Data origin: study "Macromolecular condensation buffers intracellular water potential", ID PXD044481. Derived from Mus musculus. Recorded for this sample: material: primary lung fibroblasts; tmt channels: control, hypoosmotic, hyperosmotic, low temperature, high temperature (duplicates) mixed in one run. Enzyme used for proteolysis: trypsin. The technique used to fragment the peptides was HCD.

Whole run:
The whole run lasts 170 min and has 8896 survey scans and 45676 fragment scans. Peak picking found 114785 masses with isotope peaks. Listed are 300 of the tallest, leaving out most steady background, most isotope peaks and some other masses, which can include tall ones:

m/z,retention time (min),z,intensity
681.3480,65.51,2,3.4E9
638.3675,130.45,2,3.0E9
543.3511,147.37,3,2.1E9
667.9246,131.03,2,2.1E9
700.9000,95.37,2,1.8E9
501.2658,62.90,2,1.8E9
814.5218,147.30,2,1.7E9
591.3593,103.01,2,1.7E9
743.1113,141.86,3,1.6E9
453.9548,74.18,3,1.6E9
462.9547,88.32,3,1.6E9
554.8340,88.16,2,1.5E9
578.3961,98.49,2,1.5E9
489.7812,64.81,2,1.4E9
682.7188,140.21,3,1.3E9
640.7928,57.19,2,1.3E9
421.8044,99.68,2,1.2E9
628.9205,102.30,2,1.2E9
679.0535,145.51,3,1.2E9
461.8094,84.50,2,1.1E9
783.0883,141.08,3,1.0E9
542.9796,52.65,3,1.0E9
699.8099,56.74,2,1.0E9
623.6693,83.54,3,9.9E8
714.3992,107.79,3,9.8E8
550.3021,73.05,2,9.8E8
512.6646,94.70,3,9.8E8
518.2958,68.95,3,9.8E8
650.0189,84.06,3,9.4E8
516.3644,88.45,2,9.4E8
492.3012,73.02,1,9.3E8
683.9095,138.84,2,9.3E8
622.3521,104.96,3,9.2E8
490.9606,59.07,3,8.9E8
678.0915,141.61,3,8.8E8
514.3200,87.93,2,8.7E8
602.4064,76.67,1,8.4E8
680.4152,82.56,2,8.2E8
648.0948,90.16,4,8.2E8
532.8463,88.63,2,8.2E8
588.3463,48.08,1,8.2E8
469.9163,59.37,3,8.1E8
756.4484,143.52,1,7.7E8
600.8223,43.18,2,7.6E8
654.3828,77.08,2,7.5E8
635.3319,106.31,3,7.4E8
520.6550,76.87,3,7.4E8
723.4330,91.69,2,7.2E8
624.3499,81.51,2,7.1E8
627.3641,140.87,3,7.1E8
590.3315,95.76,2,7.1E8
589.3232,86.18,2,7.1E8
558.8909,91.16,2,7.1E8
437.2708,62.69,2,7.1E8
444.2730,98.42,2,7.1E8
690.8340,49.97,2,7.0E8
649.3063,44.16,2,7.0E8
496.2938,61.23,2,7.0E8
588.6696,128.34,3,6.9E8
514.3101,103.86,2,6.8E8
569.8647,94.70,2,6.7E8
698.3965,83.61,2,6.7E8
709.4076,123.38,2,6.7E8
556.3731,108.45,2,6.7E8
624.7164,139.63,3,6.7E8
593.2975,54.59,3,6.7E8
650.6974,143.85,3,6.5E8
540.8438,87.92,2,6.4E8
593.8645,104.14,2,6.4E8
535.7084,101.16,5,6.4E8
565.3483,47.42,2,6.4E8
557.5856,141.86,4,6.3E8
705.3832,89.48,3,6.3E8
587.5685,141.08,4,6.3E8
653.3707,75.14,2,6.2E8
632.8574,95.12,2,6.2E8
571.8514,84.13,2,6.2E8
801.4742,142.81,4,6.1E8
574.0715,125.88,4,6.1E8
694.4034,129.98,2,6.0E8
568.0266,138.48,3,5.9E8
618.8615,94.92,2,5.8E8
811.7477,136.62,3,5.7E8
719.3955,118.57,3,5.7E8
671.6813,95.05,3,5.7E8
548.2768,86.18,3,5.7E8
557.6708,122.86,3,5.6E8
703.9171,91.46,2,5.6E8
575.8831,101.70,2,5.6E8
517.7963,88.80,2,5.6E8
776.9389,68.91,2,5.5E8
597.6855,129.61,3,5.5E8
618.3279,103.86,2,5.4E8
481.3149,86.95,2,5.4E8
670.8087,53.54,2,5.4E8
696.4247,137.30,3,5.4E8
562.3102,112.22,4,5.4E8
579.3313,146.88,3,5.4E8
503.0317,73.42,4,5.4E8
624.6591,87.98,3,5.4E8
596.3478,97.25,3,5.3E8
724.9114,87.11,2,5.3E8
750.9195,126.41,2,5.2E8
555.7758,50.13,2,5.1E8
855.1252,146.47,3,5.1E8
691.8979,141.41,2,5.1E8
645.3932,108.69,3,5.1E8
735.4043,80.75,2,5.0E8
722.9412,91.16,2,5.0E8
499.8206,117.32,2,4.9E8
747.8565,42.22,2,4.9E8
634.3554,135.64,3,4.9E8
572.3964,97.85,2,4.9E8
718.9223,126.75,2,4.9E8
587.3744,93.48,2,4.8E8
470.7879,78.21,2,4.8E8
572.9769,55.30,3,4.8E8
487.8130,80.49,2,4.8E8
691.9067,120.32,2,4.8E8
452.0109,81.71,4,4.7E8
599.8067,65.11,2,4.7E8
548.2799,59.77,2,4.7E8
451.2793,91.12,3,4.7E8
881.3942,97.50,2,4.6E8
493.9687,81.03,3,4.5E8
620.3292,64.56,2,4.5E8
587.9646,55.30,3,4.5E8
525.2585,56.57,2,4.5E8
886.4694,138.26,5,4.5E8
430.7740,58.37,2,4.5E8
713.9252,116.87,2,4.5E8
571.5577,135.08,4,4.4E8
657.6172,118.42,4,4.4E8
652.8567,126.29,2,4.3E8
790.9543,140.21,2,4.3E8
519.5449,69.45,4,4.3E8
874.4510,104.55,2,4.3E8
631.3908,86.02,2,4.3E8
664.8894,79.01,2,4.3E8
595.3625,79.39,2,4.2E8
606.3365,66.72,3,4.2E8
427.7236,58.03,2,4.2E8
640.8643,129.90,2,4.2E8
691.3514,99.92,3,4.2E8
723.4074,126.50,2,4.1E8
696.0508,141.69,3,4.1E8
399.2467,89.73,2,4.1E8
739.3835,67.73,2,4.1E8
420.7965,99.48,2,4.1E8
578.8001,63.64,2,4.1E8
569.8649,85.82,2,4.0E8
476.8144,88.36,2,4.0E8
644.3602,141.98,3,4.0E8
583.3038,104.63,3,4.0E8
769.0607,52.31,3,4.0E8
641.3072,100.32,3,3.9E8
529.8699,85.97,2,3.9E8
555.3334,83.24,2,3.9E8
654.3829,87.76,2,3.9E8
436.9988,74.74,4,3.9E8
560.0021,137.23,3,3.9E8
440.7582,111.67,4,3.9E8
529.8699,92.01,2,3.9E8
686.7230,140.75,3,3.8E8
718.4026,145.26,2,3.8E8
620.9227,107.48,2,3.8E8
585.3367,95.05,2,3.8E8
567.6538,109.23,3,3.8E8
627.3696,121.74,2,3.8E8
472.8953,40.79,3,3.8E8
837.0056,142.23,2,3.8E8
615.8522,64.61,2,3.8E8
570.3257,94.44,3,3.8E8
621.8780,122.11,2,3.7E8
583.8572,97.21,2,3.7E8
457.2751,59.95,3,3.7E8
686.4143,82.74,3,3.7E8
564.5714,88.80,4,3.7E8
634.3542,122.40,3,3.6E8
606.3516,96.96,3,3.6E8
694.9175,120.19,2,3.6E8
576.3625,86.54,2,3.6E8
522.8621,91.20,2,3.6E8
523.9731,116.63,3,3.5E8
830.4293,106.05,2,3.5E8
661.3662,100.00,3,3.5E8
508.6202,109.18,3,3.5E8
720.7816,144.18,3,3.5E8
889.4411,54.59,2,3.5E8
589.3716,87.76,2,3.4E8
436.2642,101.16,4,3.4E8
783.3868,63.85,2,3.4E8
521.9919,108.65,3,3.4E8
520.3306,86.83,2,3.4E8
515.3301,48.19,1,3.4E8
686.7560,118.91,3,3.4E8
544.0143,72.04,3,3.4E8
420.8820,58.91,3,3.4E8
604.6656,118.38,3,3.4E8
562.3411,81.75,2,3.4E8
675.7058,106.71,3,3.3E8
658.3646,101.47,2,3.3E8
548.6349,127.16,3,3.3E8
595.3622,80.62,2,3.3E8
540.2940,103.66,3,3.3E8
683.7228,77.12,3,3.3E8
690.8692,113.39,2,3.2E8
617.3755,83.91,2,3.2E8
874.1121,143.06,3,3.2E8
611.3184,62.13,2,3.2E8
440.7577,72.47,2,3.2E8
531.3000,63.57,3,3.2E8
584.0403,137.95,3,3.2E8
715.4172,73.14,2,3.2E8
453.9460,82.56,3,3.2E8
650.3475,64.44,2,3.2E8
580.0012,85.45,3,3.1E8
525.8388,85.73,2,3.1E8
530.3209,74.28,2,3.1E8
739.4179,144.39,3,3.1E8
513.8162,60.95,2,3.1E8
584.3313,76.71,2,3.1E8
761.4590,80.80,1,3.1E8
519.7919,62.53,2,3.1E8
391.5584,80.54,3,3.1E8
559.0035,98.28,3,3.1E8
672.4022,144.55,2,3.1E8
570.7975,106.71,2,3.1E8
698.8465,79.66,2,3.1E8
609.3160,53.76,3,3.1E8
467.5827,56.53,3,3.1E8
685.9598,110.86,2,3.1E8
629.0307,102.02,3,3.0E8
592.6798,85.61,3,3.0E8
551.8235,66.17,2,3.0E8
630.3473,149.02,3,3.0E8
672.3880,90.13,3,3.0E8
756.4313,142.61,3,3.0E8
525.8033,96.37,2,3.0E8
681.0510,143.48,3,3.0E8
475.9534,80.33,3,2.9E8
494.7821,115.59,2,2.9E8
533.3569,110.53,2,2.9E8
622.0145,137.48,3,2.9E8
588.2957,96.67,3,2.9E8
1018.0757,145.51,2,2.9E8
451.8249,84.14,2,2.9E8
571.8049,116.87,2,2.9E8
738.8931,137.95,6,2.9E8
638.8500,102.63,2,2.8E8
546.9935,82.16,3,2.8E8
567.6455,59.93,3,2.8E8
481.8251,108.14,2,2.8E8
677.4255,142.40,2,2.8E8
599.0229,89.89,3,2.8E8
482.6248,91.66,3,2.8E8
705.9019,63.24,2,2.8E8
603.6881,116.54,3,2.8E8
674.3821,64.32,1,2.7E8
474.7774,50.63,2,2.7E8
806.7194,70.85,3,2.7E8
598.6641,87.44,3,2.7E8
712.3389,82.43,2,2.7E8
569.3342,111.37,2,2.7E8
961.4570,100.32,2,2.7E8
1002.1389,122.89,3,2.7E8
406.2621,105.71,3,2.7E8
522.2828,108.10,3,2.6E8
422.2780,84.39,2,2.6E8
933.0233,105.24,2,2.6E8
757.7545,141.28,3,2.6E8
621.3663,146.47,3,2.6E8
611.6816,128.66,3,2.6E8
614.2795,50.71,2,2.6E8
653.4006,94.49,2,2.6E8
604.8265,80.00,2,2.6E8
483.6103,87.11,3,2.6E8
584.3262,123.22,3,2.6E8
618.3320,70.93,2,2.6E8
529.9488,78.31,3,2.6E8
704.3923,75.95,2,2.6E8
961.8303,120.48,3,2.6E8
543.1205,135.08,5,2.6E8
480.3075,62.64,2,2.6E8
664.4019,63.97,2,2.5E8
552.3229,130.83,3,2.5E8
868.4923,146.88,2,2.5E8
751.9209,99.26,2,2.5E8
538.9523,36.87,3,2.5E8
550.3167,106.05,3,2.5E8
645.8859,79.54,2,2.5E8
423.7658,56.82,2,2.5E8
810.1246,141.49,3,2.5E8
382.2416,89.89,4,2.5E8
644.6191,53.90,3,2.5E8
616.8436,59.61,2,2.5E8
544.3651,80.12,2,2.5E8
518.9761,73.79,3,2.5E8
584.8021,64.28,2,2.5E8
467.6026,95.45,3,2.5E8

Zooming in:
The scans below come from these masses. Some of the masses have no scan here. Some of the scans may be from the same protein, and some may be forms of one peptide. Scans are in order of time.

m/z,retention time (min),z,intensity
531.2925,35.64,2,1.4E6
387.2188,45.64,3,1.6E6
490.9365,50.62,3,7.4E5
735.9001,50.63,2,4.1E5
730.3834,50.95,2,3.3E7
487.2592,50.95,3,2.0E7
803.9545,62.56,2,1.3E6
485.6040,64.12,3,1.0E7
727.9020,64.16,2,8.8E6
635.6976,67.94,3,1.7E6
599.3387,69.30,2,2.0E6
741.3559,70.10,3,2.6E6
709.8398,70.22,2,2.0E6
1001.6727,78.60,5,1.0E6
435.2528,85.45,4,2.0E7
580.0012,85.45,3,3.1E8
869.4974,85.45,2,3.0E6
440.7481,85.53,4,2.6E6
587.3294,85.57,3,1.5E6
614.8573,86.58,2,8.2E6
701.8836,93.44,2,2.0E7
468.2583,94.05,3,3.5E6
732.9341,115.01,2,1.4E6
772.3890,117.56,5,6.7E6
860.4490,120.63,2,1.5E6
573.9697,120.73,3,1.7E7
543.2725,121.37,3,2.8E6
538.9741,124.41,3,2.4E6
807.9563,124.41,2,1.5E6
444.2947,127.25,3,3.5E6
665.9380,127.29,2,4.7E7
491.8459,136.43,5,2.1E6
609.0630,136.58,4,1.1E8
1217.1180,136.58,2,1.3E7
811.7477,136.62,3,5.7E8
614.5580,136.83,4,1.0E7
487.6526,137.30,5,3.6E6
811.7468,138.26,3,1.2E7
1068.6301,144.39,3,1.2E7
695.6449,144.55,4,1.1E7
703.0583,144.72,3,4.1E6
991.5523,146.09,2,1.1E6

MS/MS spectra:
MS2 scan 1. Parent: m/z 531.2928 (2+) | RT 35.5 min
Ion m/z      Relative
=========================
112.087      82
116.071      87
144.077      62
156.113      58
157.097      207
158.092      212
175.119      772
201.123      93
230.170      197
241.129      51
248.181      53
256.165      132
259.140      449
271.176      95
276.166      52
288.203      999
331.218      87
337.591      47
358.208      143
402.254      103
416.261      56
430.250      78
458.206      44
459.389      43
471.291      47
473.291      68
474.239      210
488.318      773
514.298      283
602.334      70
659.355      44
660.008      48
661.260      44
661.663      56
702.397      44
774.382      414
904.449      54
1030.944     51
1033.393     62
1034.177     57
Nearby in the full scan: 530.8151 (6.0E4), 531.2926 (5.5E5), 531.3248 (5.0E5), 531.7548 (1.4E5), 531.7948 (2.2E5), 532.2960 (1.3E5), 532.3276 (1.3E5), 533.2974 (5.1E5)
What it could be:
#1 [TMT6plex]-TAAEGDIR | 0.99
Fragment annotation:
  112.09 Imm-R-17
  158.09 y1-17
  175.12 y1
  230.17 intact tag
  271.18 y2-17
  288.20 y2
  331.22 b1
  402.25 b2
  473.29 b3
  602.33 b4
  659.36 b5
  774.38 b6

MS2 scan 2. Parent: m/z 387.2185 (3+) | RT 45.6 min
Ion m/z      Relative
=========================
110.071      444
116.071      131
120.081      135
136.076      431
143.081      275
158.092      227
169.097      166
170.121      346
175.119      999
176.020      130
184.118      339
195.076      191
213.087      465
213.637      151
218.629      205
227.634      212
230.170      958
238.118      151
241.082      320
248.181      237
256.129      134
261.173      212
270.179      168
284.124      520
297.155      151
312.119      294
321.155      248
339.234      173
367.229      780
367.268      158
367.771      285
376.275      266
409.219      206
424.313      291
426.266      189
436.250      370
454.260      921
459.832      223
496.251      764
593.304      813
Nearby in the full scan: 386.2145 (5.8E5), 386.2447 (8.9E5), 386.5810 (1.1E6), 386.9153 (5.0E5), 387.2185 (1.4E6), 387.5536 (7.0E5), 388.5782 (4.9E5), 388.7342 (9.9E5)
What it could be:
#1 [TMT6plex]-HSLPSAYR | 0.99
Fragment annotation:
  110.07 Imm-H
  136.08 Imm-Y
  158.09 y1-17
  175.12 y1
  184.12 b1^2
  218.63 b2-18^2
  227.63 b2^2
  230.17 intact tag
  238.12 internal-PSA-18
  256.13 internal-PSA
  297.16 y5^2
  321.16 y2-17
  339.23 a1
  367.23 b1
  409.22 y3
  426.27 a2
  436.25 b2-18
  454.26 b2
  496.25 y4
  593.30 y5

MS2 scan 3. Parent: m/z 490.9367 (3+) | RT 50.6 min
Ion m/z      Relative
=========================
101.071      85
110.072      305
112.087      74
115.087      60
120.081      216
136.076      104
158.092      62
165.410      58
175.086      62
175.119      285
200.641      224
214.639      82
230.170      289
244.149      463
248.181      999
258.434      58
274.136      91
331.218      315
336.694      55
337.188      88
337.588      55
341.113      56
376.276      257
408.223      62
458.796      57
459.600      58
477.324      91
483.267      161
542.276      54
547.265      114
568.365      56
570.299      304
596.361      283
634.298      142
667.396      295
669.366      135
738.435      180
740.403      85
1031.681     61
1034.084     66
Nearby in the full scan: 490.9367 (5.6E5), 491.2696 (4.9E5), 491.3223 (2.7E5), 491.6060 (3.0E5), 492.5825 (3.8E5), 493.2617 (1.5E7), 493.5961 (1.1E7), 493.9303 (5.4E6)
What it could be:
#1 [TMT6plex]-TPPAAAVSPM[Oxidation]QR | 0.99
Fragment annotation:
  101.07 Imm-Q
  112.09 Imm-R-17
  158.09 y1-17
  175.12 y1
  230.17 intact tag
  274.14 y4^2
  331.22 b1
  337.19 internal-PPAA
  408.22 internal-PPAAA
  483.27 y4-64
  547.27 y4
  568.37 a4
  570.30 y5-64
  596.36 b4
  634.30 y5
  667.40 b5
  669.37 y6-64
  738.44 b6
  740.40 y7-64

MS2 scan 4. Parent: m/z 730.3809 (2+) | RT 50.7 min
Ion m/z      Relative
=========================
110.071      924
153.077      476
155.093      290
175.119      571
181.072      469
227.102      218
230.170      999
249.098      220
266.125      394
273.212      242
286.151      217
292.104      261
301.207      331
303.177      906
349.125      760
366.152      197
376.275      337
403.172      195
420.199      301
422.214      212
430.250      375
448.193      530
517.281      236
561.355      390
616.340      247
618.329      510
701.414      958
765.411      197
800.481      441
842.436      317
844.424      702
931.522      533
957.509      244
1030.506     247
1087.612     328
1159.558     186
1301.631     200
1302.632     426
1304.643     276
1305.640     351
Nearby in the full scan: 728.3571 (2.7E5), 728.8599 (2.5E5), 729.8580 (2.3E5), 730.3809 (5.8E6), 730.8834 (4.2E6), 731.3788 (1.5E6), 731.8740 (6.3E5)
What it could be:
#1 [TMT6plex]-AESTPEIAEQR | 0.99
Fragment annotation:
  175.12 y1
  230.17 intact tag
  273.21 a1
  286.15 y2-17
  301.21 b1
  303.18 y2
  430.25 b2
  517.28 b3
  616.34 y5
  618.33 b4
  842.44 y7
  844.42 b6
  957.51 b7
  1030.51 y9
  1159.56 y10

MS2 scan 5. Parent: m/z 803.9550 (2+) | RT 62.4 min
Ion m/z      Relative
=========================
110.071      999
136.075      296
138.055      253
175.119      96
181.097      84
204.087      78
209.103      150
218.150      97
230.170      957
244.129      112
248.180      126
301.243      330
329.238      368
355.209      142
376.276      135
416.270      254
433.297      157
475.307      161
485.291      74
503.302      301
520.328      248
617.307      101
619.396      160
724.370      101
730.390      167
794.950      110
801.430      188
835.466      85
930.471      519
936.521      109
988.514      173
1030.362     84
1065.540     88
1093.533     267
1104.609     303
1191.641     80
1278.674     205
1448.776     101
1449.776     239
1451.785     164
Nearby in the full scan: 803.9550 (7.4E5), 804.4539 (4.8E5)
What it could be:
#1 [TMT6plex]-VSSPATSEVSGK[TMT6plex] | 0.99
Fragment annotation:
  230.17 intact tag
  244.13 internal-VSG
  301.24 a1
  329.24 b1
  376.28 y1
  416.27 b2
  433.30 y2
  475.31 a3
  485.29 b3-18
  503.30 b3
  520.33 y3
  619.40 y4
  794.95 p-18^2
  835.47 y6
  936.52 y7
  988.51 b8
  1104.61 y9
  1191.64 y10
  1278.67 y11

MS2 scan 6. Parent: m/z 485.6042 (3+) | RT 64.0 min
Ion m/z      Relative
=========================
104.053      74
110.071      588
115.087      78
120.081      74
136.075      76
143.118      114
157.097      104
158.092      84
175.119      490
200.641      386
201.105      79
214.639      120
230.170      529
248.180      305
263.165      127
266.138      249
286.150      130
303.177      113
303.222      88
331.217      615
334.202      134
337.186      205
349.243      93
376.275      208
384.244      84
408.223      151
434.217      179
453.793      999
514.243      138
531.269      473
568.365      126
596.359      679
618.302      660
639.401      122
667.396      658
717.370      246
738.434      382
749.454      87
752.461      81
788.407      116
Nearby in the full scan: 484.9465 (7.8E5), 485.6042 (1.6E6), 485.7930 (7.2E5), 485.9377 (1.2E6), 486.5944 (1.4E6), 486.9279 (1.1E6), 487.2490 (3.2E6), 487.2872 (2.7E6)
Against scan 3, the neutral mass is about 16.00 Da lighter. Shared peaks include that scan's b1, b4, b5, b6 and y1. Moved by the same mass, divided by the ion's charge: that scan's y4 to 531.27, y4^2 to 266.14, y5 to 618.30.
What it could be:
#1 [TMT6plex]-TPPAAAVSPMQR | 0.99
Fragment annotation:
  104.05 Imm-M
  158.09 y1-17
  175.12 y1
  230.17 intact tag
  266.14 y4^2
  286.15 y2-17
  303.18 y2
  303.22 a1
  331.22 b1
  337.19 internal-PPAA
  408.22 internal-PPAAA
  434.22 y3
  514.24 y4-17
  531.27 y4
  568.37 a4
  596.36 b4
  618.30 y5
  639.40 a5
  667.40 b5
  717.37 y6
  738.43 b6
  788.41 y7

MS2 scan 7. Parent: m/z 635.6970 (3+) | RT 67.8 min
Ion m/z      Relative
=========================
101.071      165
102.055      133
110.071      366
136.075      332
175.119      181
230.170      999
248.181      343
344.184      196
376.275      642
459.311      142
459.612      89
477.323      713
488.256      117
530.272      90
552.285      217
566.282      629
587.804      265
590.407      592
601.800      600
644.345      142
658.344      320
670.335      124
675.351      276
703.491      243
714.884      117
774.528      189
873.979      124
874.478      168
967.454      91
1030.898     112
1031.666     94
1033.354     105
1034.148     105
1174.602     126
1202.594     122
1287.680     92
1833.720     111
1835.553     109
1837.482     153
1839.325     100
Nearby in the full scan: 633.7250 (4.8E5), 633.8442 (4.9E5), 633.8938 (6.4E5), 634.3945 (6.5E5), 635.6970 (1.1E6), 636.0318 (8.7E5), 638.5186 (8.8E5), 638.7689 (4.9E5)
What it could be:
#1 [TMT6plex]-GERDSQTQAILTK[TMT6plex] | 0.99
Fragment annotation:
  101.07 Imm-Q
  102.06 Imm-E
  230.17 intact tag
  344.18 b4^2
  376.28 y1
  459.31 y2-18
  477.32 y2
  566.28 b8^2
  590.41 y3
  601.80 b9^2
  658.34 b10^2
  670.34 b4-17
  703.49 y4
  714.88 b11^2
  774.53 y5
  1174.60 a9
  1202.59 b9

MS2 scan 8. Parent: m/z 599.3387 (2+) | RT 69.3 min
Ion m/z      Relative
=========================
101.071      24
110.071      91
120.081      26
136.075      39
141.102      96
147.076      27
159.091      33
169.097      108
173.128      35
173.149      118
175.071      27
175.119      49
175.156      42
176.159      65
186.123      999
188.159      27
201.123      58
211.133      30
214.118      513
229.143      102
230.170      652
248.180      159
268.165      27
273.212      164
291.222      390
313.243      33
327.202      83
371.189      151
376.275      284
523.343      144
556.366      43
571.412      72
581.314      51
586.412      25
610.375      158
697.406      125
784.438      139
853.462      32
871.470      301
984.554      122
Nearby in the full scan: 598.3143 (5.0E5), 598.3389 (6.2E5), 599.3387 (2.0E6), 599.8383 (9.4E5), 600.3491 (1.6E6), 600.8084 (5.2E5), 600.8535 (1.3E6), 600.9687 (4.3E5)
What it could be:
#1 NVISSSSFK[TMT6plex] | 0.99
Fragment annotation:
  120.08 Imm-F
  147.08 internal-SS-28
  173.13 internal-IS-28
  175.07 internal-SS
  186.12 a2
  201.12 internal-IS
  214.12 b2
  230.17 intact tag
  327.20 b3
  376.28 y1
  523.34 y2
  610.38 y3
  697.41 y4
  784.44 y5
  853.46 y6-18
  871.47 y6
  984.55 y7

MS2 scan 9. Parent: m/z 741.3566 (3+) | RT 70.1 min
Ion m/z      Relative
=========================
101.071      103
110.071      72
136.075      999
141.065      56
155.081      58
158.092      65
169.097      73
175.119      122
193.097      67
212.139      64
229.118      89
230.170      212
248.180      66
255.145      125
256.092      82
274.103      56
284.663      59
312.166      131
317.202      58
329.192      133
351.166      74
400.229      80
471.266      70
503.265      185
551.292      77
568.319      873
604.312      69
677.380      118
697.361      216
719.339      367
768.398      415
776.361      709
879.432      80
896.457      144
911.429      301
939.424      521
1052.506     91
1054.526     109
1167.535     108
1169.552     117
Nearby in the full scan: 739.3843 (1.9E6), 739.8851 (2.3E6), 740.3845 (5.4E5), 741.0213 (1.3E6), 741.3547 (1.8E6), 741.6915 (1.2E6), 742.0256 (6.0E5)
What it could be:
#1 [TMT6plex]-SGETN[Deamidated]GYLDGTQAEPAAGPR selected as M+1 | 0.90
Fragment annotation:
  101.07 Imm-Q
  136.08 Imm-Y
  155.08 internal-GP
  158.09 y1-17
  169.10 internal-PA
  175.12 y1
  229.12 internal-LD
  230.17 intact tag
  255.15 y2-17
  256.09 internal-TN[Deamidated]G-18
  274.10 internal-TN[Deamidated]G
  284.66 y6^2
  312.17 y3-17
  317.20 b1
  329.19 y3
  400.23 y4
  471.27 y5
  503.27 b3
  551.29 y6-17
  568.32 y6
  604.31 b4
  697.36 y7
  719.34 b5
  768.40 y8
  776.36 b6
  879.43 y9-17
  896.46 y9
  911.43 a7
  939.42 b7
  1052.51 b8
  1054.53 y11
  1167.54 b9
  1169.55 y12

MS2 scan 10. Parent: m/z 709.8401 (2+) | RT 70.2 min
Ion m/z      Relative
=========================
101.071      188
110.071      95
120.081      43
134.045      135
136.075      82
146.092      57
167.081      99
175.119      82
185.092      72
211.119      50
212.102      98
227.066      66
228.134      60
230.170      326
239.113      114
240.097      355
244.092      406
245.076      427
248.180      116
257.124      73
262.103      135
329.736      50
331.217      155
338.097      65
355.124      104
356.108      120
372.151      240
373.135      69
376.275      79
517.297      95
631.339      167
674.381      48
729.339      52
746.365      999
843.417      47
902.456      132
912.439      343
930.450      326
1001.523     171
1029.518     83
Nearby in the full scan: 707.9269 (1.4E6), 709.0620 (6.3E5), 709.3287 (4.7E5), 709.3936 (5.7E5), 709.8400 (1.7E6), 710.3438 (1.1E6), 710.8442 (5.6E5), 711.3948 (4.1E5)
What it could be:
#1 [TMT6plex]-TWNDPSVQQD | 0.99
Fragment annotation:
  101.07 Imm-Q
  134.05 y1
  167.08 internal-PS-18
  185.09 internal-PS
  228.13 internal-VQ
  230.17 intact tag
  244.09 y2-18
  245.08 y2-17
  257.12 internal-QQ
  262.10 y2
  331.22 b1
  372.15 y3-18
  373.14 y3-17
  517.30 b2
  631.34 b3
  729.34 b4-17
  746.37 b4
  843.42 b5
  902.46 a6
  912.44 b6-18
  930.45 b6
  1001.52 a7
  1029.52 b7

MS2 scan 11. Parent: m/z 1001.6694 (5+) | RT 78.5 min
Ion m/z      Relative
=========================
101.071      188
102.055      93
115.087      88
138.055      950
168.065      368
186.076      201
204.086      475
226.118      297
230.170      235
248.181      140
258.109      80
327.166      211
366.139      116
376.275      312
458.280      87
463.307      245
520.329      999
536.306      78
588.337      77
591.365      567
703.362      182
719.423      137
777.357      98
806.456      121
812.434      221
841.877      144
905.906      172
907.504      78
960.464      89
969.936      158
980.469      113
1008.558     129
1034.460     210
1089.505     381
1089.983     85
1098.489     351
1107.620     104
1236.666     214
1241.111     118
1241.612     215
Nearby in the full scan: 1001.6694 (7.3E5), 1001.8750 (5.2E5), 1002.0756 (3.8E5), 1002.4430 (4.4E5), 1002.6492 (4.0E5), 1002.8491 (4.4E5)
What it could be:
#1 [TMT6plex]-MQVDQEEPHTEEQQQ[Deamidated]QPQTPAENK[TMT6plex]AESEEMETSQAGSK[TMT6plex] selected as M+2 | 0.70
#2 [TMT6plex]-MQVDQEEPHTEEQQQQ[Deamidated]PQTPAENK[TMT6plex]AESEEMETSQAGSK[TMT6plex] selected as M+2 | 0.10
#3 [TMT6plex]-MQVDQEEPHTEEQQ[Deamidated]QQPQTPAENK[TMT6plex]AESEEMETSQAGSK[TMT6plex] selected as M+2 | 0.05
Fragment annotation under the best match:
  101.07 Imm-Q
  102.06 Imm-E
  226.12 internal-QP
  230.17 intact tag
  258.11 internal-QE
  327.17 internal-PQT
  376.28 y1
  463.31 y2
  520.33 y3
  588.34 b3
  591.37 y4
  703.36 b4
  719.42 y5
  777.36 b11^2
  806.46 y6
  841.88 b12^2
  905.91 b13^2
  907.50 y7
  960.46 b6
  969.94 b14^2
  1034.46 b15^2
  1089.51 b7
  1089.98 b16-17^2
  1098.49 b16^2
  1241.11 y19^2
  1241.61 y19^2 13C

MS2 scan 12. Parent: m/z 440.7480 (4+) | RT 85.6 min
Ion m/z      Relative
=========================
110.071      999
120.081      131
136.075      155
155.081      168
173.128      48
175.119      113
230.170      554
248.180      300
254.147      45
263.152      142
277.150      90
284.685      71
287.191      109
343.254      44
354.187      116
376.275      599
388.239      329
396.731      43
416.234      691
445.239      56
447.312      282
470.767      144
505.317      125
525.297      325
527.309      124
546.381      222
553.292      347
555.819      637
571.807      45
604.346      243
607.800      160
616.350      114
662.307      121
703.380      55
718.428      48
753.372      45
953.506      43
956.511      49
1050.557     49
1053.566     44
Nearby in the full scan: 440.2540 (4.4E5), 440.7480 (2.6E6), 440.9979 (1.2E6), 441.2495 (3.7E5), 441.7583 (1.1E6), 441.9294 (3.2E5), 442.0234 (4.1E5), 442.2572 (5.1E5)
What it could be:
#1 [TMT6plex]-GEHPGLSIGDVAK[TMT6plex] with a sodium ion in place of a proton (+21.982 Da); the site is not settled | 0.90
Fragment annotation:
  110.07 Imm-H
  155.08 internal-PG
  230.17 intact tag
  277.15 b3^2
  287.19 b1
  354.19 b5^2
  376.28 y1
  388.24 a2
  416.23 b2
  445.24 b7-18^2
  447.31 y2
  470.77 y7^2
  525.30 a3
  527.31 y8^2
  546.38 y3
  553.29 b3
  555.82 y9^2
  604.35 y10^2
  607.80 b10^2

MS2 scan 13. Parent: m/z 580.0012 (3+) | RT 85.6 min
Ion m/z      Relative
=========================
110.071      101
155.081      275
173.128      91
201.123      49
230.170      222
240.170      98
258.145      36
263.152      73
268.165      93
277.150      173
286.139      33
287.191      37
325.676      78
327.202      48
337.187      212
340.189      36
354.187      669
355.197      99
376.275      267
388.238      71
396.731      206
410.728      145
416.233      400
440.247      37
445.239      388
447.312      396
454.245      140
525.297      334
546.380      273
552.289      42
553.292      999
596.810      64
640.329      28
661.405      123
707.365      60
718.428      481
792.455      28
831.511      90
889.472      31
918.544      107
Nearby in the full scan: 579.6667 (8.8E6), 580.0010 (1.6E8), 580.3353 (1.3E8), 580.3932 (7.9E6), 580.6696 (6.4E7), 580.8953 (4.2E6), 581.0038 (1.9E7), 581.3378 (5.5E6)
Compared with scan 12, the neutral mass is about 21.98 Da lighter. The peaks in common include scan 12's b1, b2, b3, b3^2, b5^2, y1, y2 and y3. Moved by the same mass, divided by the ion's charge: scan 12's b10^2 to 596.81.
What it could be:
#1 [TMT6plex]-GEHPGLSIGDVAK[TMT6plex] | 0.99
Fragment annotation:
  110.07 Imm-H
  155.08 internal-PG
  173.13 internal-LS-28
  201.12 internal-LS
  230.17 intact tag
  258.15 internal-GLS
  268.17 internal-PGL
  277.15 b3^2
  286.14 internal-IGD
  287.19 b1
  325.68 b4^2
  354.19 b5^2
  355.20 internal-PGLS
  376.28 y1
  388.24 a2
  410.73 b6^2
  416.23 b2
  445.24 b7-18^2
  447.31 y2
  454.25 b7^2
  525.30 a3
  546.38 y3
  553.29 b3
  596.81 b10^2
  661.41 y4
  707.37 b5
  718.43 y5
  831.51 y6
  889.47 b7-18
  918.54 y7

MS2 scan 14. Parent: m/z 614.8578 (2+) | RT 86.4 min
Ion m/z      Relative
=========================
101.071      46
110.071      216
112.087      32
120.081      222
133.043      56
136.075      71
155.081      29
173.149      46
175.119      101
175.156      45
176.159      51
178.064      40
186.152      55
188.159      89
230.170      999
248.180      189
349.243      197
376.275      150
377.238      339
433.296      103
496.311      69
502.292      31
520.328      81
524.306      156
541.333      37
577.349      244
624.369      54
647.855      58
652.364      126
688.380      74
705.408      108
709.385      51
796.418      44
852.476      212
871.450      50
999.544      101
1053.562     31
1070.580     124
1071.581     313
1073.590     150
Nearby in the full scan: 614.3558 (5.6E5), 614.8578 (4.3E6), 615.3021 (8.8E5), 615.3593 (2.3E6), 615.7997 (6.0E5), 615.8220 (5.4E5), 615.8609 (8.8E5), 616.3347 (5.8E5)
What it could be:
#1 [TMT6plex]-FFQGSGK[TMT6plex] | 0.99
Fragment annotation:
  101.07 Imm-Q
  120.08 Imm-F
  230.17 intact tag
  349.24 a1
  376.28 y1
  377.24 b1
  433.30 y2
  496.31 a2
  520.33 y3
  524.31 b2
  577.35 y4
  624.37 a3
  652.36 b3
  688.38 y5-17
  705.41 y5
  709.39 b4
  796.42 b5
  852.48 y6

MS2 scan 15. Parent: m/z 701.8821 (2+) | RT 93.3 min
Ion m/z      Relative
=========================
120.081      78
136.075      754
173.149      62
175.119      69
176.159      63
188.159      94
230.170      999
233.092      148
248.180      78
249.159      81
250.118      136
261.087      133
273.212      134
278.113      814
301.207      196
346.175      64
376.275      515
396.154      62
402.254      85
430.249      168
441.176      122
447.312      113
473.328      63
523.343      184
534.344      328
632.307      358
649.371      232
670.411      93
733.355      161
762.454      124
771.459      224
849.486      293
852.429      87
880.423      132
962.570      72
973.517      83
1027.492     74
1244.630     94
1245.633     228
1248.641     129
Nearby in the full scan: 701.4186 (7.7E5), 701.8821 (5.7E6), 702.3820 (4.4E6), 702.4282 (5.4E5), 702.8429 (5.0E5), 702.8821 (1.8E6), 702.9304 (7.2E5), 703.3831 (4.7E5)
What it could be:
#1 [TMT6plex]-AESDTFFK[TMT6plex] | 0.99
Fragment annotation:
  120.08 Imm-F
  230.17 intact tag
  273.21 a1
  301.21 b1
  376.28 y1
  402.25 a2
  430.25 b2
  523.34 y2
  632.31 b4
  670.41 y3
  733.36 b5
  771.46 y4
  852.43 a6
  880.42 b6
  973.52 y6
  1027.49 b7

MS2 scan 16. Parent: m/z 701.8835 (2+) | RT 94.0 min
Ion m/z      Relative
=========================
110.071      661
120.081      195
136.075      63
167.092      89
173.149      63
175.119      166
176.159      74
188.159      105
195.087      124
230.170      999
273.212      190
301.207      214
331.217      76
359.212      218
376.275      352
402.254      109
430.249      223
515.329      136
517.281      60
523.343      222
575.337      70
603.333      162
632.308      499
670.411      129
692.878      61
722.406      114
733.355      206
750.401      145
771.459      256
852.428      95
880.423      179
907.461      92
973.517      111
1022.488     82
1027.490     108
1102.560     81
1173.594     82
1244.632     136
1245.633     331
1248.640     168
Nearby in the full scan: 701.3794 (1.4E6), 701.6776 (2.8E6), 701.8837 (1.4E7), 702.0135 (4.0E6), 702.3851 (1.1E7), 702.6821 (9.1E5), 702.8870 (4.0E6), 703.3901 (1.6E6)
The same precursor as scan 15. Shared peaks include that scan's b5, b6, b7, y1, y2, y3, y4 and y6.
What it could be:
#1 [TMT6plex]-AESDTFFK[TMT6plex] | 0.99
Fragment annotation:
  120.08 Imm-F
  230.17 intact tag
  273.21 a1
  301.21 b1
  376.28 y1
  402.25 a2
  430.25 b2
  517.28 b3
  523.34 y2
  632.31 b4
  670.41 y3
  692.88 p-18^2
  733.36 b5
  771.46 y4
  852.43 a6
  880.42 b6
  973.52 y6
  1027.49 b7
  1102.56 y7

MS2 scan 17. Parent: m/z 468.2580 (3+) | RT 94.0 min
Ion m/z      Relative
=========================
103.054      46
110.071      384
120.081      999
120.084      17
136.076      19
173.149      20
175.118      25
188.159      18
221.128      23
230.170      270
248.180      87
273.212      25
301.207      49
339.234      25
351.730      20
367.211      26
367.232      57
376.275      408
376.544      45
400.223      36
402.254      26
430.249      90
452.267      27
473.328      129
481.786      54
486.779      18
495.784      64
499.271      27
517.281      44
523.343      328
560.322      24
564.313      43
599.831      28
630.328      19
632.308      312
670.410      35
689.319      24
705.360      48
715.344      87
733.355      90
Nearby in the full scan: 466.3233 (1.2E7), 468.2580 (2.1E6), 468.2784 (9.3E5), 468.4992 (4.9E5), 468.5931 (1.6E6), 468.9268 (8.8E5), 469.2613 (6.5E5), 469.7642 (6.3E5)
The same neutral mass as scan 16, in a different charge state and at about the same time. The peaks in common include that scan's b1, b2, b3, b4, b5, y1, y2 and y3.
What it could be:
#1 [TMT6plex]-AESDTFFK[TMT6plex] | 0.99
Fragment annotation:
  120.08 Imm-F
  230.17 intact tag
  273.21 a1
  301.21 b1
  376.28 y1
  402.25 a2
  430.25 b2
  499.27 b3-18
  517.28 b3
  523.34 y2
  632.31 b4
  670.41 y3
  705.36 a5
  715.34 b5-18
  733.36 b5

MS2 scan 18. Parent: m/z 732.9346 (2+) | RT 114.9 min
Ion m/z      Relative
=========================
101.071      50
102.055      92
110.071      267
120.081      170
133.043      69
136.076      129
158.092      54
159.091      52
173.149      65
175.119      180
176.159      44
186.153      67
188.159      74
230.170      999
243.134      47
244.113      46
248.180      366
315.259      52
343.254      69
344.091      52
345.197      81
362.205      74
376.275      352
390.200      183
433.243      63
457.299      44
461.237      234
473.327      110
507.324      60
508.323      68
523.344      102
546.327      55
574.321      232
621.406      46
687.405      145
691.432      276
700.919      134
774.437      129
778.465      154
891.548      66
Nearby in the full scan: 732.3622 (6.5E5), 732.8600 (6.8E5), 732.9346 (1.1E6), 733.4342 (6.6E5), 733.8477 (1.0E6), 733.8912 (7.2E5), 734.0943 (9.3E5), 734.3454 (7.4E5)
What it could be:
#1 [TMT6plex]-C[Carbamidomethyl]AILSPAFK[TMT6plex] | 0.99
Fragment annotation:
  120.08 Imm-F
  133.04 Imm-C(cam)
  230.17 intact tag
  362.21 a1
  376.28 y1
  390.20 b1
  433.24 a2
  461.24 b2
  523.34 y2
  546.33 a3
  574.32 b3
  687.41 b4
  691.43 y4
  774.44 b5
  778.47 y5
  891.55 y6

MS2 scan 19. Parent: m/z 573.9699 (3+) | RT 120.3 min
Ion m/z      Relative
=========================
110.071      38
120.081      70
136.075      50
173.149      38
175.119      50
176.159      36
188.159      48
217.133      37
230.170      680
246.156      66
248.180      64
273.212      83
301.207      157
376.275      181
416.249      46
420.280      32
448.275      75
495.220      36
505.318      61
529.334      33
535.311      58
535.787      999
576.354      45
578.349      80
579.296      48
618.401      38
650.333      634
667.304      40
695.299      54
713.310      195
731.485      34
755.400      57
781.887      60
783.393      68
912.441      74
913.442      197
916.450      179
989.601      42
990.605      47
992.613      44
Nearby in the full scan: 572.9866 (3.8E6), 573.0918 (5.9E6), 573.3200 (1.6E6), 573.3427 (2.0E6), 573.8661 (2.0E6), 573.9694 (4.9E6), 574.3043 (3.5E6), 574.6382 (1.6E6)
What it could be:
#1 [TMT6plex]-AFSDPFVEAEK[TMT6plex] and a sodium ion in place of a proton (+21.982 Da), position not fixed by the fragments | 0.90
Fragment annotation:
  120.08 Imm-F
  230.17 intact tag
  273.21 a1
  301.21 b1
  376.28 y1
  420.28 a2
  448.28 b2
  495.22 internal-PFVE[Cation:Na]
  505.32 y2
  535.31 b3
  535.79 y7^2
  576.35 y3
  650.33 b4
  695.30 internal-PFVE[Cation:Na]AE

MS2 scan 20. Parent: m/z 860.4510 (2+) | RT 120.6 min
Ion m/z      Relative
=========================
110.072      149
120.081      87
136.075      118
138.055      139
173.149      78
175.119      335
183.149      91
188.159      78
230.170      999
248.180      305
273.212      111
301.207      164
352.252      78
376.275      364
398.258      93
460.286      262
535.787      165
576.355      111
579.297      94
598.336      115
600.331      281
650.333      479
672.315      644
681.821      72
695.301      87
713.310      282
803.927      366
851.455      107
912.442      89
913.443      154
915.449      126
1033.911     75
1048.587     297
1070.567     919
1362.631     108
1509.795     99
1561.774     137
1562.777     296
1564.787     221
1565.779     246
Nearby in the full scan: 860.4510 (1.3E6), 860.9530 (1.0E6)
What it could be:
#1 [TMT6plex]-AFSDPFVEAEK[TMT6plex] with a sodium ion in place of a proton (+21.982 Da); the site is not settled | 0.40
Fragment annotation:
  120.08 Imm-F
  230.17 intact tag
  273.21 a1
  301.21 b1
  376.28 y1
  576.36 y3
  672.32 b4
  1048.59 y7

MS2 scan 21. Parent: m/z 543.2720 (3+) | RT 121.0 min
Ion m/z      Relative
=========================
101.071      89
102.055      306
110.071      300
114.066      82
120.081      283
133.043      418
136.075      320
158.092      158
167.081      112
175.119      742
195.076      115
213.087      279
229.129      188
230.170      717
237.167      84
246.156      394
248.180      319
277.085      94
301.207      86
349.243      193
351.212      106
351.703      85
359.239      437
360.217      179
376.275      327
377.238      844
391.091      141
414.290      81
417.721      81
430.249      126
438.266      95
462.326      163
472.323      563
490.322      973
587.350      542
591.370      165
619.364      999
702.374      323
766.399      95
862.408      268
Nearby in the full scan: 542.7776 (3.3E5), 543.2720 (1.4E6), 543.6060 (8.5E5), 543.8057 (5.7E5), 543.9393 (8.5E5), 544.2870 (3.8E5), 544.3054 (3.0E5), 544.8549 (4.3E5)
What it could be:
#1 [TMT6plex]-FLEM[Oxidation]C[Carbamidomethyl]DDLLAR | 0.99
Fragment annotation:
  102.06 Imm-E
  120.08 Imm-F
  133.04 Imm-C(cam)
  158.09 y1-17
  175.12 y1
  229.13 y2-17
  230.17 intact tag
  246.16 y2
  277.09 internal-EM[Oxidation]
  349.24 a1
  359.24 y3
  377.24 b1
  391.09 internal-C[Carbamidomethyl]DD
  462.33 a2
  472.32 y4
  490.32 b2
  587.35 y5
  591.37 a3
  619.36 b3
  702.37 y6
  766.40 b4
  862.41 y7

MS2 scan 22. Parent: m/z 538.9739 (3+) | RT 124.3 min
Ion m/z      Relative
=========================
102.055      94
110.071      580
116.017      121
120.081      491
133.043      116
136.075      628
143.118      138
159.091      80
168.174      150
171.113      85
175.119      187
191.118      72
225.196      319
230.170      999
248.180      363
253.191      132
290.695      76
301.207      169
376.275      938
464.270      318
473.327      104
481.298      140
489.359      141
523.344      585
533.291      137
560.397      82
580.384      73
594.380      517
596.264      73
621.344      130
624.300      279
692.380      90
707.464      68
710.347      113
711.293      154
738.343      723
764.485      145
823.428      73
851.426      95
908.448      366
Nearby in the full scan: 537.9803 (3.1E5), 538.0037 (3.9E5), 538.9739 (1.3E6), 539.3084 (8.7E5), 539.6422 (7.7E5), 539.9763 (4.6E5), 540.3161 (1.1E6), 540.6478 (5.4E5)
What it could be:
#1 [TMT6plex]-AYC[Carbamidomethyl]NLGLAFK[TMT6plex] | 0.99
Fragment annotation:
  120.08 Imm-F
  133.04 Imm-C(cam)
  136.08 Imm-Y
  143.12 internal-LG-28
  171.11 internal-LG
  230.17 intact tag
  301.21 b1
  376.28 y1
  464.27 b2
  523.34 y2
  594.38 y3
  624.30 b3
  707.46 y4
  710.35 a4
  738.34 b4
  764.49 y5
  823.43 a5
  851.43 b5
  908.45 b6

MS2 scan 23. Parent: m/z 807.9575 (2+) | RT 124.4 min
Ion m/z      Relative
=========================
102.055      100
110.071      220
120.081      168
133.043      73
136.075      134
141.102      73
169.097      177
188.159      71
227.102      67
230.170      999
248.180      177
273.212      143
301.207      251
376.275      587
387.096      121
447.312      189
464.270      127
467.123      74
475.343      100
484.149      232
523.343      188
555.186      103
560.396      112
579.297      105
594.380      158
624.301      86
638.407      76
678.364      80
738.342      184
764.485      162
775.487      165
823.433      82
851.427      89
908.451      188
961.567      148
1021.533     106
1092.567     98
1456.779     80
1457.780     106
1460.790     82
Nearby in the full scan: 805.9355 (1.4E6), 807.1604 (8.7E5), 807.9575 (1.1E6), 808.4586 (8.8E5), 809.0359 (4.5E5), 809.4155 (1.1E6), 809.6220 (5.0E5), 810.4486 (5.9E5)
The same neutral mass as scan 22, at another charge and at about the same time. The peaks in common include that scan's b3, b4, b5, b6, y1, y2, y3 and y5.
What it could be:
#1 [TMT6plex]-AYC[Carbamidomethyl]NLGLAFK[TMT6plex] | 0.99
Fragment annotation:
  120.08 Imm-F
  133.04 Imm-C(cam)
  136.08 Imm-Y
  230.17 intact tag
  273.21 a1
  301.21 b1
  376.28 y1
  464.27 b2
  523.34 y2
  594.38 y3
  624.30 b3
  738.34 b4
  764.49 y5
  823.43 a5
  851.43 b5
  908.45 b6
  1021.53 b7
  1092.57 b8

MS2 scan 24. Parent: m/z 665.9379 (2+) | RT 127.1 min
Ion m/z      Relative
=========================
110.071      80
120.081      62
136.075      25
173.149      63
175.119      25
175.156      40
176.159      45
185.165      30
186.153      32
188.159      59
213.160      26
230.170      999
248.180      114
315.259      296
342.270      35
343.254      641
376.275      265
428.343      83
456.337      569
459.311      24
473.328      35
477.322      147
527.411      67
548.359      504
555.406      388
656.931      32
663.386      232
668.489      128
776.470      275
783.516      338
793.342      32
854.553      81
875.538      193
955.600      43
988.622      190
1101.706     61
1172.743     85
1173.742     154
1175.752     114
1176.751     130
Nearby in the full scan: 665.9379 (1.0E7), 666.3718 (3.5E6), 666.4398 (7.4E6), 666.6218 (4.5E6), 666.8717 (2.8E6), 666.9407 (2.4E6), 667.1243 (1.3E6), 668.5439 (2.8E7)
What it could be:
#1 [TMT6plex]-LLVLDATK[TMT6plex] | 0.99
Fragment annotation:
  185.17 internal-LV-28
  213.16 internal-LV
  230.17 intact tag
  315.26 a1
  343.25 b1
  376.28 y1
  428.34 a2
  456.34 b2
  459.31 y2-18
  477.32 y2
  527.41 a3
  548.36 y3
  555.41 b3
  656.93 p-18^2
  663.39 y4
  668.49 b4
  776.47 y5
  783.52 b5
  854.55 b6
  875.54 y6
  955.60 b7
  988.62 y7

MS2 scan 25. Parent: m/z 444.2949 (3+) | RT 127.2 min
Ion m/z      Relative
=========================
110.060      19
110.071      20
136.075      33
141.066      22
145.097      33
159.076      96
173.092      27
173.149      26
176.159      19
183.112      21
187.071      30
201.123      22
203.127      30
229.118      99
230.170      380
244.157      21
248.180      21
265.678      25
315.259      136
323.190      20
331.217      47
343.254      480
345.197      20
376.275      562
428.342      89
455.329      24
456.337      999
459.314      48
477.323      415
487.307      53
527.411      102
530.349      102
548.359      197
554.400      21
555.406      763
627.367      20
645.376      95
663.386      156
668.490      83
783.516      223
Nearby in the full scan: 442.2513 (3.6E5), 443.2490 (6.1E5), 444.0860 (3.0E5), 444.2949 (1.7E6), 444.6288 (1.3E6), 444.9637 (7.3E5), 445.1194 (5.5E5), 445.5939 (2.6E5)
The same neutral mass as scan 24, in a different charge state and at about the same time. Recurring here: scan 24's b2, b3, b4, b5, y1, y2, y3 and y4.
What it could be:
#1 [TMT6plex]-LLVLDATK[TMT6plex] | 0.99
Fragment annotation:
  145.10 internal-AT-28
  159.08 internal-DA-28
  173.09 internal-AT
  187.07 internal-DA
  201.12 internal-LD-28
  229.12 internal-LD
  230.17 intact tag
  265.68 y3-18^2
  315.26 a1
  323.19 y4-18^2
  343.25 b1
  376.28 y1
  428.34 a2
  456.34 b2
  459.31 y2-18
  477.32 y2
  527.41 a3
  530.35 y3-18
  548.36 y3
  555.41 b3
  645.38 y4-18
  663.39 y4
  668.49 b4
  783.52 b5

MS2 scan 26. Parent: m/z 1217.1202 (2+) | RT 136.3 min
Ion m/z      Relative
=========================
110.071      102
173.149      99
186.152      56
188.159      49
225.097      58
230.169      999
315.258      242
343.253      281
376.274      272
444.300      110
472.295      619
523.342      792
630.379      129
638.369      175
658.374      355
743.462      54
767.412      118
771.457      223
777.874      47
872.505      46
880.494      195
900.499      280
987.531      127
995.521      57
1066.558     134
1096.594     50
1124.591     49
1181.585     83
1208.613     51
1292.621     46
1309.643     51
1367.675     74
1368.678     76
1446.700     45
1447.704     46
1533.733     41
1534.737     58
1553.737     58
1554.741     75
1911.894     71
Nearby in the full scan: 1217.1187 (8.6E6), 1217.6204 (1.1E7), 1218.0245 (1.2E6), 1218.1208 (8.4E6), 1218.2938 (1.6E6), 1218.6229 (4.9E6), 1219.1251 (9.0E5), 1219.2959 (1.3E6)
What it could be:
#1 [TMT6plex]-IEWLESHQDADIEDFK[TMT6plex] | 0.99
Fragment annotation:
  110.07 Imm-H
  225.10 internal-SH
  230.17 intact tag
  315.26 a1
  343.25 b1
  376.27 y1
  444.30 a2
  472.30 b2
  523.34 y2
  630.38 a3
  638.37 y3
  658.37 b3
  743.46 a4
  767.41 y4
  771.46 b4
  872.51 a5
  880.49 y5
  900.50 b5
  987.53 b6
  995.52 y6
  1066.56 y7
  1096.59 a7
  1124.59 b7
  1181.59 y8
  1208.61 p-17^2
  1292.62 y9-17
  1309.64 y9
  1367.68 b9
  1368.68 b9 13C
  1446.70 y10
  1447.70 y10 13C
  1533.73 y11
  1534.74 y11 13C
  1553.74 b11
  1554.74 b11 13C

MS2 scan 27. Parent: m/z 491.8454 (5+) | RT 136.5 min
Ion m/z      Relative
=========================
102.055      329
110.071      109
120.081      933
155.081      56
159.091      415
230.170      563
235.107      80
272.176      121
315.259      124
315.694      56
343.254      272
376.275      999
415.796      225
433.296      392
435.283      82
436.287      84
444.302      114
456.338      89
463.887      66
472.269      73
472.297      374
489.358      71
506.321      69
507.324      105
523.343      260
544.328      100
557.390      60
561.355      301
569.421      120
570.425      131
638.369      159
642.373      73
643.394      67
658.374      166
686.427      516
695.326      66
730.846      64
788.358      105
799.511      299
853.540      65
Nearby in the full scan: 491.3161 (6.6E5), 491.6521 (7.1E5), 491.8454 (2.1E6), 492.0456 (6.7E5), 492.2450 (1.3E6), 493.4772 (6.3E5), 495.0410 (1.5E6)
Relative to scan 26, the neutral mass is about 21.96 Da heavier. Shared peaks include scan 26's b1, b2, b3, y1, y2 and y3.
What it could be:
#1 [TMT6plex]-IEWLESHQDADIEDFK[TMT6plex] and a sodium ion in place of a proton (+21.982 Da), position not fixed by the fragments | 0.90
Fragment annotation:
  102.06 Imm-E
  110.07 Imm-H
  120.08 Imm-F
  159.09 Imm-W
  230.17 intact tag
  315.26 a1
  343.25 b1
  376.28 y1
  444.30 a2
  472.30 b2
  506.32 y2-17
  523.34 y2
  638.37 y3
  658.37 b3
  695.33 b9^2
  730.85 b10^2
  788.36 b11^2

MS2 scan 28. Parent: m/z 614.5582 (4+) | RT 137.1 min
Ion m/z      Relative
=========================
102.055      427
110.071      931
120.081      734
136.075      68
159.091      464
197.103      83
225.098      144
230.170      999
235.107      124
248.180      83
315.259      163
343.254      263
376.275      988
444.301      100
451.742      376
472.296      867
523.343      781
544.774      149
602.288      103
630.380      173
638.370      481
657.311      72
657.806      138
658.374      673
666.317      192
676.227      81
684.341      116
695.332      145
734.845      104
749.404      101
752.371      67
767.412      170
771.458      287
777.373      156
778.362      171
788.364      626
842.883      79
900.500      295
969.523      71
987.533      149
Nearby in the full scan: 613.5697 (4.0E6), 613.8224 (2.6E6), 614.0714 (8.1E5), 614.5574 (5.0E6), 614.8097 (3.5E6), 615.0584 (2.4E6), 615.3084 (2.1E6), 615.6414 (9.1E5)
Same neutral mass as scan 27, at another charge. A modification may sit on another residue here, which would move the fragments between the two sites. The peaks in common include scan 27's b1, b2, b3, b11^2, y1, y2 and y3.
What it could be:
#1 [TMT6plex]-IEWLESHQDADIEDFK[TMT6plex] + a sodium ion in place of a proton (+21.982 Da) (site open) | 0.90
Fragment annotation:
  102.06 Imm-E
  110.07 Imm-H
  120.08 Imm-F
  159.09 Imm-W
  197.10 internal-SH-28
  225.10 internal-SH
  230.17 intact tag
  315.26 a1
  343.25 b1
  376.28 y1
  444.30 a2
  472.30 b2
  523.34 y2
  544.77 y7^2
  602.29 y8^2
  630.38 a3
  638.37 y3
  657.31 y9-18^2
  657.81 y9-17^2
  658.37 b3
  666.32 y9^2
  684.34 b9^2
  734.85 y10^2
  749.40 y4-18
  767.41 y4
  771.46 b4
  778.36 y11^2
  788.36 b11^2
  842.88 y12^2
  900.50 b5
  969.52 b6-18
  987.53 b6

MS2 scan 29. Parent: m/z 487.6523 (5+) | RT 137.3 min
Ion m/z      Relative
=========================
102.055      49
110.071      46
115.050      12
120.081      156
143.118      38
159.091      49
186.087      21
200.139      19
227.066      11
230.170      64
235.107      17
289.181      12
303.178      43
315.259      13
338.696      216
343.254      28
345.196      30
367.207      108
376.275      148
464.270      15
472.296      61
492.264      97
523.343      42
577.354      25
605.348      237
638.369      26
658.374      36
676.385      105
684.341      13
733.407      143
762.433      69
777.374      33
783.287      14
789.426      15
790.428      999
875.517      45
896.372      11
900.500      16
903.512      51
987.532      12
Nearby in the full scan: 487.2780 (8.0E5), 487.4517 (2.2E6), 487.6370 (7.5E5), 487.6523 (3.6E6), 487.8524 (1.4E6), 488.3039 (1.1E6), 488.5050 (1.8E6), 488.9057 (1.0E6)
What it could be:
#1 [TMT6plex]-IEWLESHQDADIEDFK[TMT6plex] selected as M+1 | 0.99
Fragment annotation:
  102.06 Imm-E
  110.07 Imm-H
  120.08 Imm-F
  159.09 Imm-W
  230.17 intact tag
  315.26 a1
  343.25 b1
  376.28 y1
  472.30 b2
  523.34 y2
  638.37 y3
  658.37 b3
  684.34 b9^2
  777.37 b11^2
  900.50 b5
  987.53 b6

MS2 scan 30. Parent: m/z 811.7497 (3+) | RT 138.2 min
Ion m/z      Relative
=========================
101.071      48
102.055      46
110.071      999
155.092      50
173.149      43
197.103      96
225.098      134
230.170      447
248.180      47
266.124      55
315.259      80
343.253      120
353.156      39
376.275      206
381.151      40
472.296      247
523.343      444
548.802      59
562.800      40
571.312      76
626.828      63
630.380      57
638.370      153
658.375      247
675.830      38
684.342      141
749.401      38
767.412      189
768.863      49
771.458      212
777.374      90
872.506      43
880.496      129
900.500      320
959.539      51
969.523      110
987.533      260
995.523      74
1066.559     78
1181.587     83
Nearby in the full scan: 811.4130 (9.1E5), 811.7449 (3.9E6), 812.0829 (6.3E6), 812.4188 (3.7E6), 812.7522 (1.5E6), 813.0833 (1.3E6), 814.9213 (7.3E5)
The same neutral mass as scan 26, in a different charge state, but 2 min later. Recurring here: scan 26's y1, y2, y3, y4, y5, y6, y7 and y8.
What it could be:
#1 [TMT6plex]-IEWLESHQDADIEDFK[TMT6plex] | 0.99
Fragment annotation:
  101.07 Imm-Q
  102.06 Imm-E
  110.07 Imm-H
  197.10 internal-SH-28
  225.10 internal-SH
  230.17 intact tag
  266.12 internal-HQ
  315.26 a1
  343.25 b1
  353.16 internal-SHQ
  376.28 y1
  381.15 internal-HQD
  472.30 b2
  523.34 y2
  562.80 b7^2
  626.83 b8^2
  630.38 a3
  638.37 y3
  658.38 b3
  675.83 b9-17^2
  684.34 b9^2
  749.40 y4-18
  767.41 y4
  768.86 b11-17^2
  771.46 b4
  777.37 b11^2
  872.51 a5
  880.50 y5
  900.50 b5
  959.54 a6
  969.52 b6-18
  987.53 b6
  995.52 y6
  1066.56 y7
  1181.59 y8

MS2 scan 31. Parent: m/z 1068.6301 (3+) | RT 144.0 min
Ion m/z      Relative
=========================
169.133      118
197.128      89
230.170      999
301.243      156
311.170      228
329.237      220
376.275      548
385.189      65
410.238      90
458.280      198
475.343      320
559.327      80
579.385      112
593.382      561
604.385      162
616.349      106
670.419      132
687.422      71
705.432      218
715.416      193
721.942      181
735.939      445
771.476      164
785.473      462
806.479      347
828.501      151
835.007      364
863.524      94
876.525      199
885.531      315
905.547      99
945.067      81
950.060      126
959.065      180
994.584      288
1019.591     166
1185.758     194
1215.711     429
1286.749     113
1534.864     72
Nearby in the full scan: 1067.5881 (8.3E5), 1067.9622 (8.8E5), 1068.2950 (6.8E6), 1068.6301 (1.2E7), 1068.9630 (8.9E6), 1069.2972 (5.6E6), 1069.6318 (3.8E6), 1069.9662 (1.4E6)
What it could be: no confident match

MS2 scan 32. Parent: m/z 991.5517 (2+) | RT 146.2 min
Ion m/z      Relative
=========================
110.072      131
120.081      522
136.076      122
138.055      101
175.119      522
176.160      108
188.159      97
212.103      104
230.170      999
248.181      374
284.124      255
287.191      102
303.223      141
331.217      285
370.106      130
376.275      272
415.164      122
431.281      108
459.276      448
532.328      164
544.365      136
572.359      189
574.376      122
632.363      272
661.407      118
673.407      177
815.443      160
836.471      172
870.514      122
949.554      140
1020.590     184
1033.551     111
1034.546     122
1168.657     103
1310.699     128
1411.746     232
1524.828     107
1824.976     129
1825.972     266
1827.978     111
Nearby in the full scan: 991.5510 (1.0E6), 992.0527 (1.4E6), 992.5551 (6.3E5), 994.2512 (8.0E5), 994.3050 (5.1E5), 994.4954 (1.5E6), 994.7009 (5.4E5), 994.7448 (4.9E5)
What it could be:
#1 [TMT6plex]-TQITYLAFPGEMLLR | 0.99
Fragment annotation:
  120.08 Imm-F
  136.08 Imm-Y
  175.12 y1
  230.17 intact tag
  284.12 internal-PGE
  303.22 a1
  331.22 b1
  415.16 internal-PGEM
  431.28 a2
  459.28 b2
  532.33 y4
  544.37 a3
  572.36 b3
  673.41 b4
  815.44 y7
  836.47 b5
  949.55 b6
  1020.59 b7
  1033.55 y9
  1034.55 y9 13C

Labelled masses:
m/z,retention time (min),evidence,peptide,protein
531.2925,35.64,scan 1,[TMT6plex]-TAAEGDIR,Specc1l
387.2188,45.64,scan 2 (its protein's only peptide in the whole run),[TMT6plex]-HSLPSAYR,Sfswap (rests on one peptide)
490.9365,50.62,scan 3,[TMT6plex]-TPPAAAVSPM[Oxidation]QR,Specc1l
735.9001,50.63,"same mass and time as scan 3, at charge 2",[TMT6plex]-TPPAAAVSPM[Oxidation]QR,Specc1l
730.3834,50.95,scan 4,[TMT6plex]-AESTPEIAEQR,Gps1
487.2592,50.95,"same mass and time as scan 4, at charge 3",[TMT6plex]-AESTPEIAEQR,Gps1
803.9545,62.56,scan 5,[TMT6plex]-VSSPATSEVSGK[TMT6plex],Ttc28
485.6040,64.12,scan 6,[TMT6plex]-TPPAAAVSPMQR,Specc1l
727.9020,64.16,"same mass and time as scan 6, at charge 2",[TMT6plex]-TPPAAAVSPMQR,Specc1l
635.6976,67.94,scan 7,[TMT6plex]-GERDSQTQAILTK[TMT6plex],Gps1
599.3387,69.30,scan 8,NVISSSSFK[TMT6plex],Gps1
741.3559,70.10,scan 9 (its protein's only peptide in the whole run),[TMT6plex]-SGETN[Deamidated]GYLDGTQAEPAAGPR selected as M+1,Slc1a4 (rests on one peptide)
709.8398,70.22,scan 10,[TMT6plex]-TWNDPSVQQD,Hspa5
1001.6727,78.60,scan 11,[TMT6plex]-MQVDQEEPHTEEQQQ[Deamidated]QPQTPAENK[TMT6plex]AESEEMETSQAGSK[TMT6plex] selected as M+2 (uncertain),Hspa4
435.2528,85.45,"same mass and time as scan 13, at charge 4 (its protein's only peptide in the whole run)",[TMT6plex]-GEHPGLSIGDVAK[TMT6plex],Hmgb1 (rests on one peptide)
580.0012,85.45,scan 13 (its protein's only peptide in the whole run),[TMT6plex]-GEHPGLSIGDVAK[TMT6plex],Hmgb1 (rests on one peptide)
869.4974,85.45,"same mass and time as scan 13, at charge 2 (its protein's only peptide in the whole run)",[TMT6plex]-GEHPGLSIGDVAK[TMT6plex],Hmgb1 (rests on one peptide)
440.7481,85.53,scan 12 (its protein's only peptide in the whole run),"[TMT6plex]-GEHPGLSIGDVAK[TMT6plex] and a sodium ion in place of a proton (+21.982 Da), position not fixed by the fragments",Hmgb1 (rests on one peptide)
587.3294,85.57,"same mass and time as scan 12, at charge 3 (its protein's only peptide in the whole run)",[TMT6plex]-GEHPGLSIGDVAK[TMT6plex] with a sodium ion in place of a proton (+21.982 Da) (unlocalised),Hmgb1 (rests on one peptide)
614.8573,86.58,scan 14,[TMT6plex]-FFQGSGK[TMT6plex],Fam110c
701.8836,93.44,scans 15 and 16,[TMT6plex]-AESDTFFK[TMT6plex],Fam110c
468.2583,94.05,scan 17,[TMT6plex]-AESDTFFK[TMT6plex],Fam110c
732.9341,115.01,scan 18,[TMT6plex]-C[Carbamidomethyl]AILSPAFK[TMT6plex],Hspa4 (or a close relative)
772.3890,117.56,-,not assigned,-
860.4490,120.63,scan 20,"[TMT6plex]-AFSDPFVEAEK[TMT6plex] and a sodium ion in place of a proton (+21.982 Da), position not fixed by the fragments (only a guess)","Hspa4, if the peptide is right"
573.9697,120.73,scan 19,[TMT6plex]-AFSDPFVEAEK[TMT6plex] + a sodium ion in place of a proton (+21.982 Da) (site open),Hspa4
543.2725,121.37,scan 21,[TMT6plex]-FLEM[Oxidation]C[Carbamidomethyl]DDLLAR,Hspa4
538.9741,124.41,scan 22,[TMT6plex]-AYC[Carbamidomethyl]NLGLAFK[TMT6plex],Ttc28
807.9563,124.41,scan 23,[TMT6plex]-AYC[Carbamidomethyl]NLGLAFK[TMT6plex],Ttc28
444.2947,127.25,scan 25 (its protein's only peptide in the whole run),[TMT6plex]-LLVLDATK[TMT6plex],Pdpk1 (rests on one peptide)
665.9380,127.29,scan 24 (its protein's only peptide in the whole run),[TMT6plex]-LLVLDATK[TMT6plex],Pdpk1 (rests on one peptide)
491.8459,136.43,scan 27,[TMT6plex]-IEWLESHQDADIEDFK[TMT6plex] with a sodium ion in place of a proton (+21.982 Da); the site is not settled,Hspa5
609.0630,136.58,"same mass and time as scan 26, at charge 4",[TMT6plex]-IEWLESHQDADIEDFK[TMT6plex],Hspa5
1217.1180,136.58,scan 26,[TMT6plex]-IEWLESHQDADIEDFK[TMT6plex],Hspa5
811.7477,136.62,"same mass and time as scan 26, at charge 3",[TMT6plex]-IEWLESHQDADIEDFK[TMT6plex],Hspa5
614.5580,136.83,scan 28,[TMT6plex]-IEWLESHQDADIEDFK[TMT6plex] + a sodium ion in place of a proton (+21.982 Da) (site open),Hspa5
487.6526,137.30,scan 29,[TMT6plex]-IEWLESHQDADIEDFK[TMT6plex] selected as M+1,Hspa5
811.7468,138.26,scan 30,[TMT6plex]-IEWLESHQDADIEDFK[TMT6plex],Hspa5
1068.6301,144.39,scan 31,not assigned,-
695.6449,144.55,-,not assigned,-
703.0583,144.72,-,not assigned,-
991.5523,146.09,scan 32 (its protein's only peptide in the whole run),[TMT6plex]-TQITYLAFPGEMLLR,Slc1a4 (rests on one peptide)

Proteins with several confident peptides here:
- Scans 1, 3 and 6: 2 peptides of Cytospin-A (Specc1l, Q2KN98). These scans cover residues 158-165 and 875-886 of its 1118 residues.
- Scans 4, 7 and 8: 3 peptides of COP9 signalosome complex subunit 1 (Gps1, Q99LD4). These scans cover residues 205-228 and 289-297 of its 471 residues.
- Scans 5, 22 and 23: 2 peptides of Tetratricopeptide repeat protein 28 (Ttc28, Q80XJ3). These scans cover residues 670-679 and 2237-2248 of its 2450 residues.
- Scans 9 and 32: 2 peptides of Neutral amino acid transporter A (Slc1a4, O35874). These scans cover residues 4-23 and 70-84 of its 532 residues.
- Scans 10, 26, 27, 28, 29 and 30: 2 peptides of Endoplasmic reticulum chaperone BiP (Hspa5, P20029). These scans cover residues 103-112 and 603-618 of its 655 residues.
- Scans 11, 18, 19 and 21: 4 peptides of Heat shock 70 kDa protein 4 (Hspa4, Q61316). These scans cover residues 74-84, 306-316, 380-388 and 522-559 of its 841 residues. 1 of the peptides could also come from a close relative. Scan 20 may belong here too.
- Scans 14, 15, 16 and 17: 2 peptides of Protein FAM110C (Fam110c, Q8VE94). These scans cover residues 126-132 and 322-329 of its 421 residues.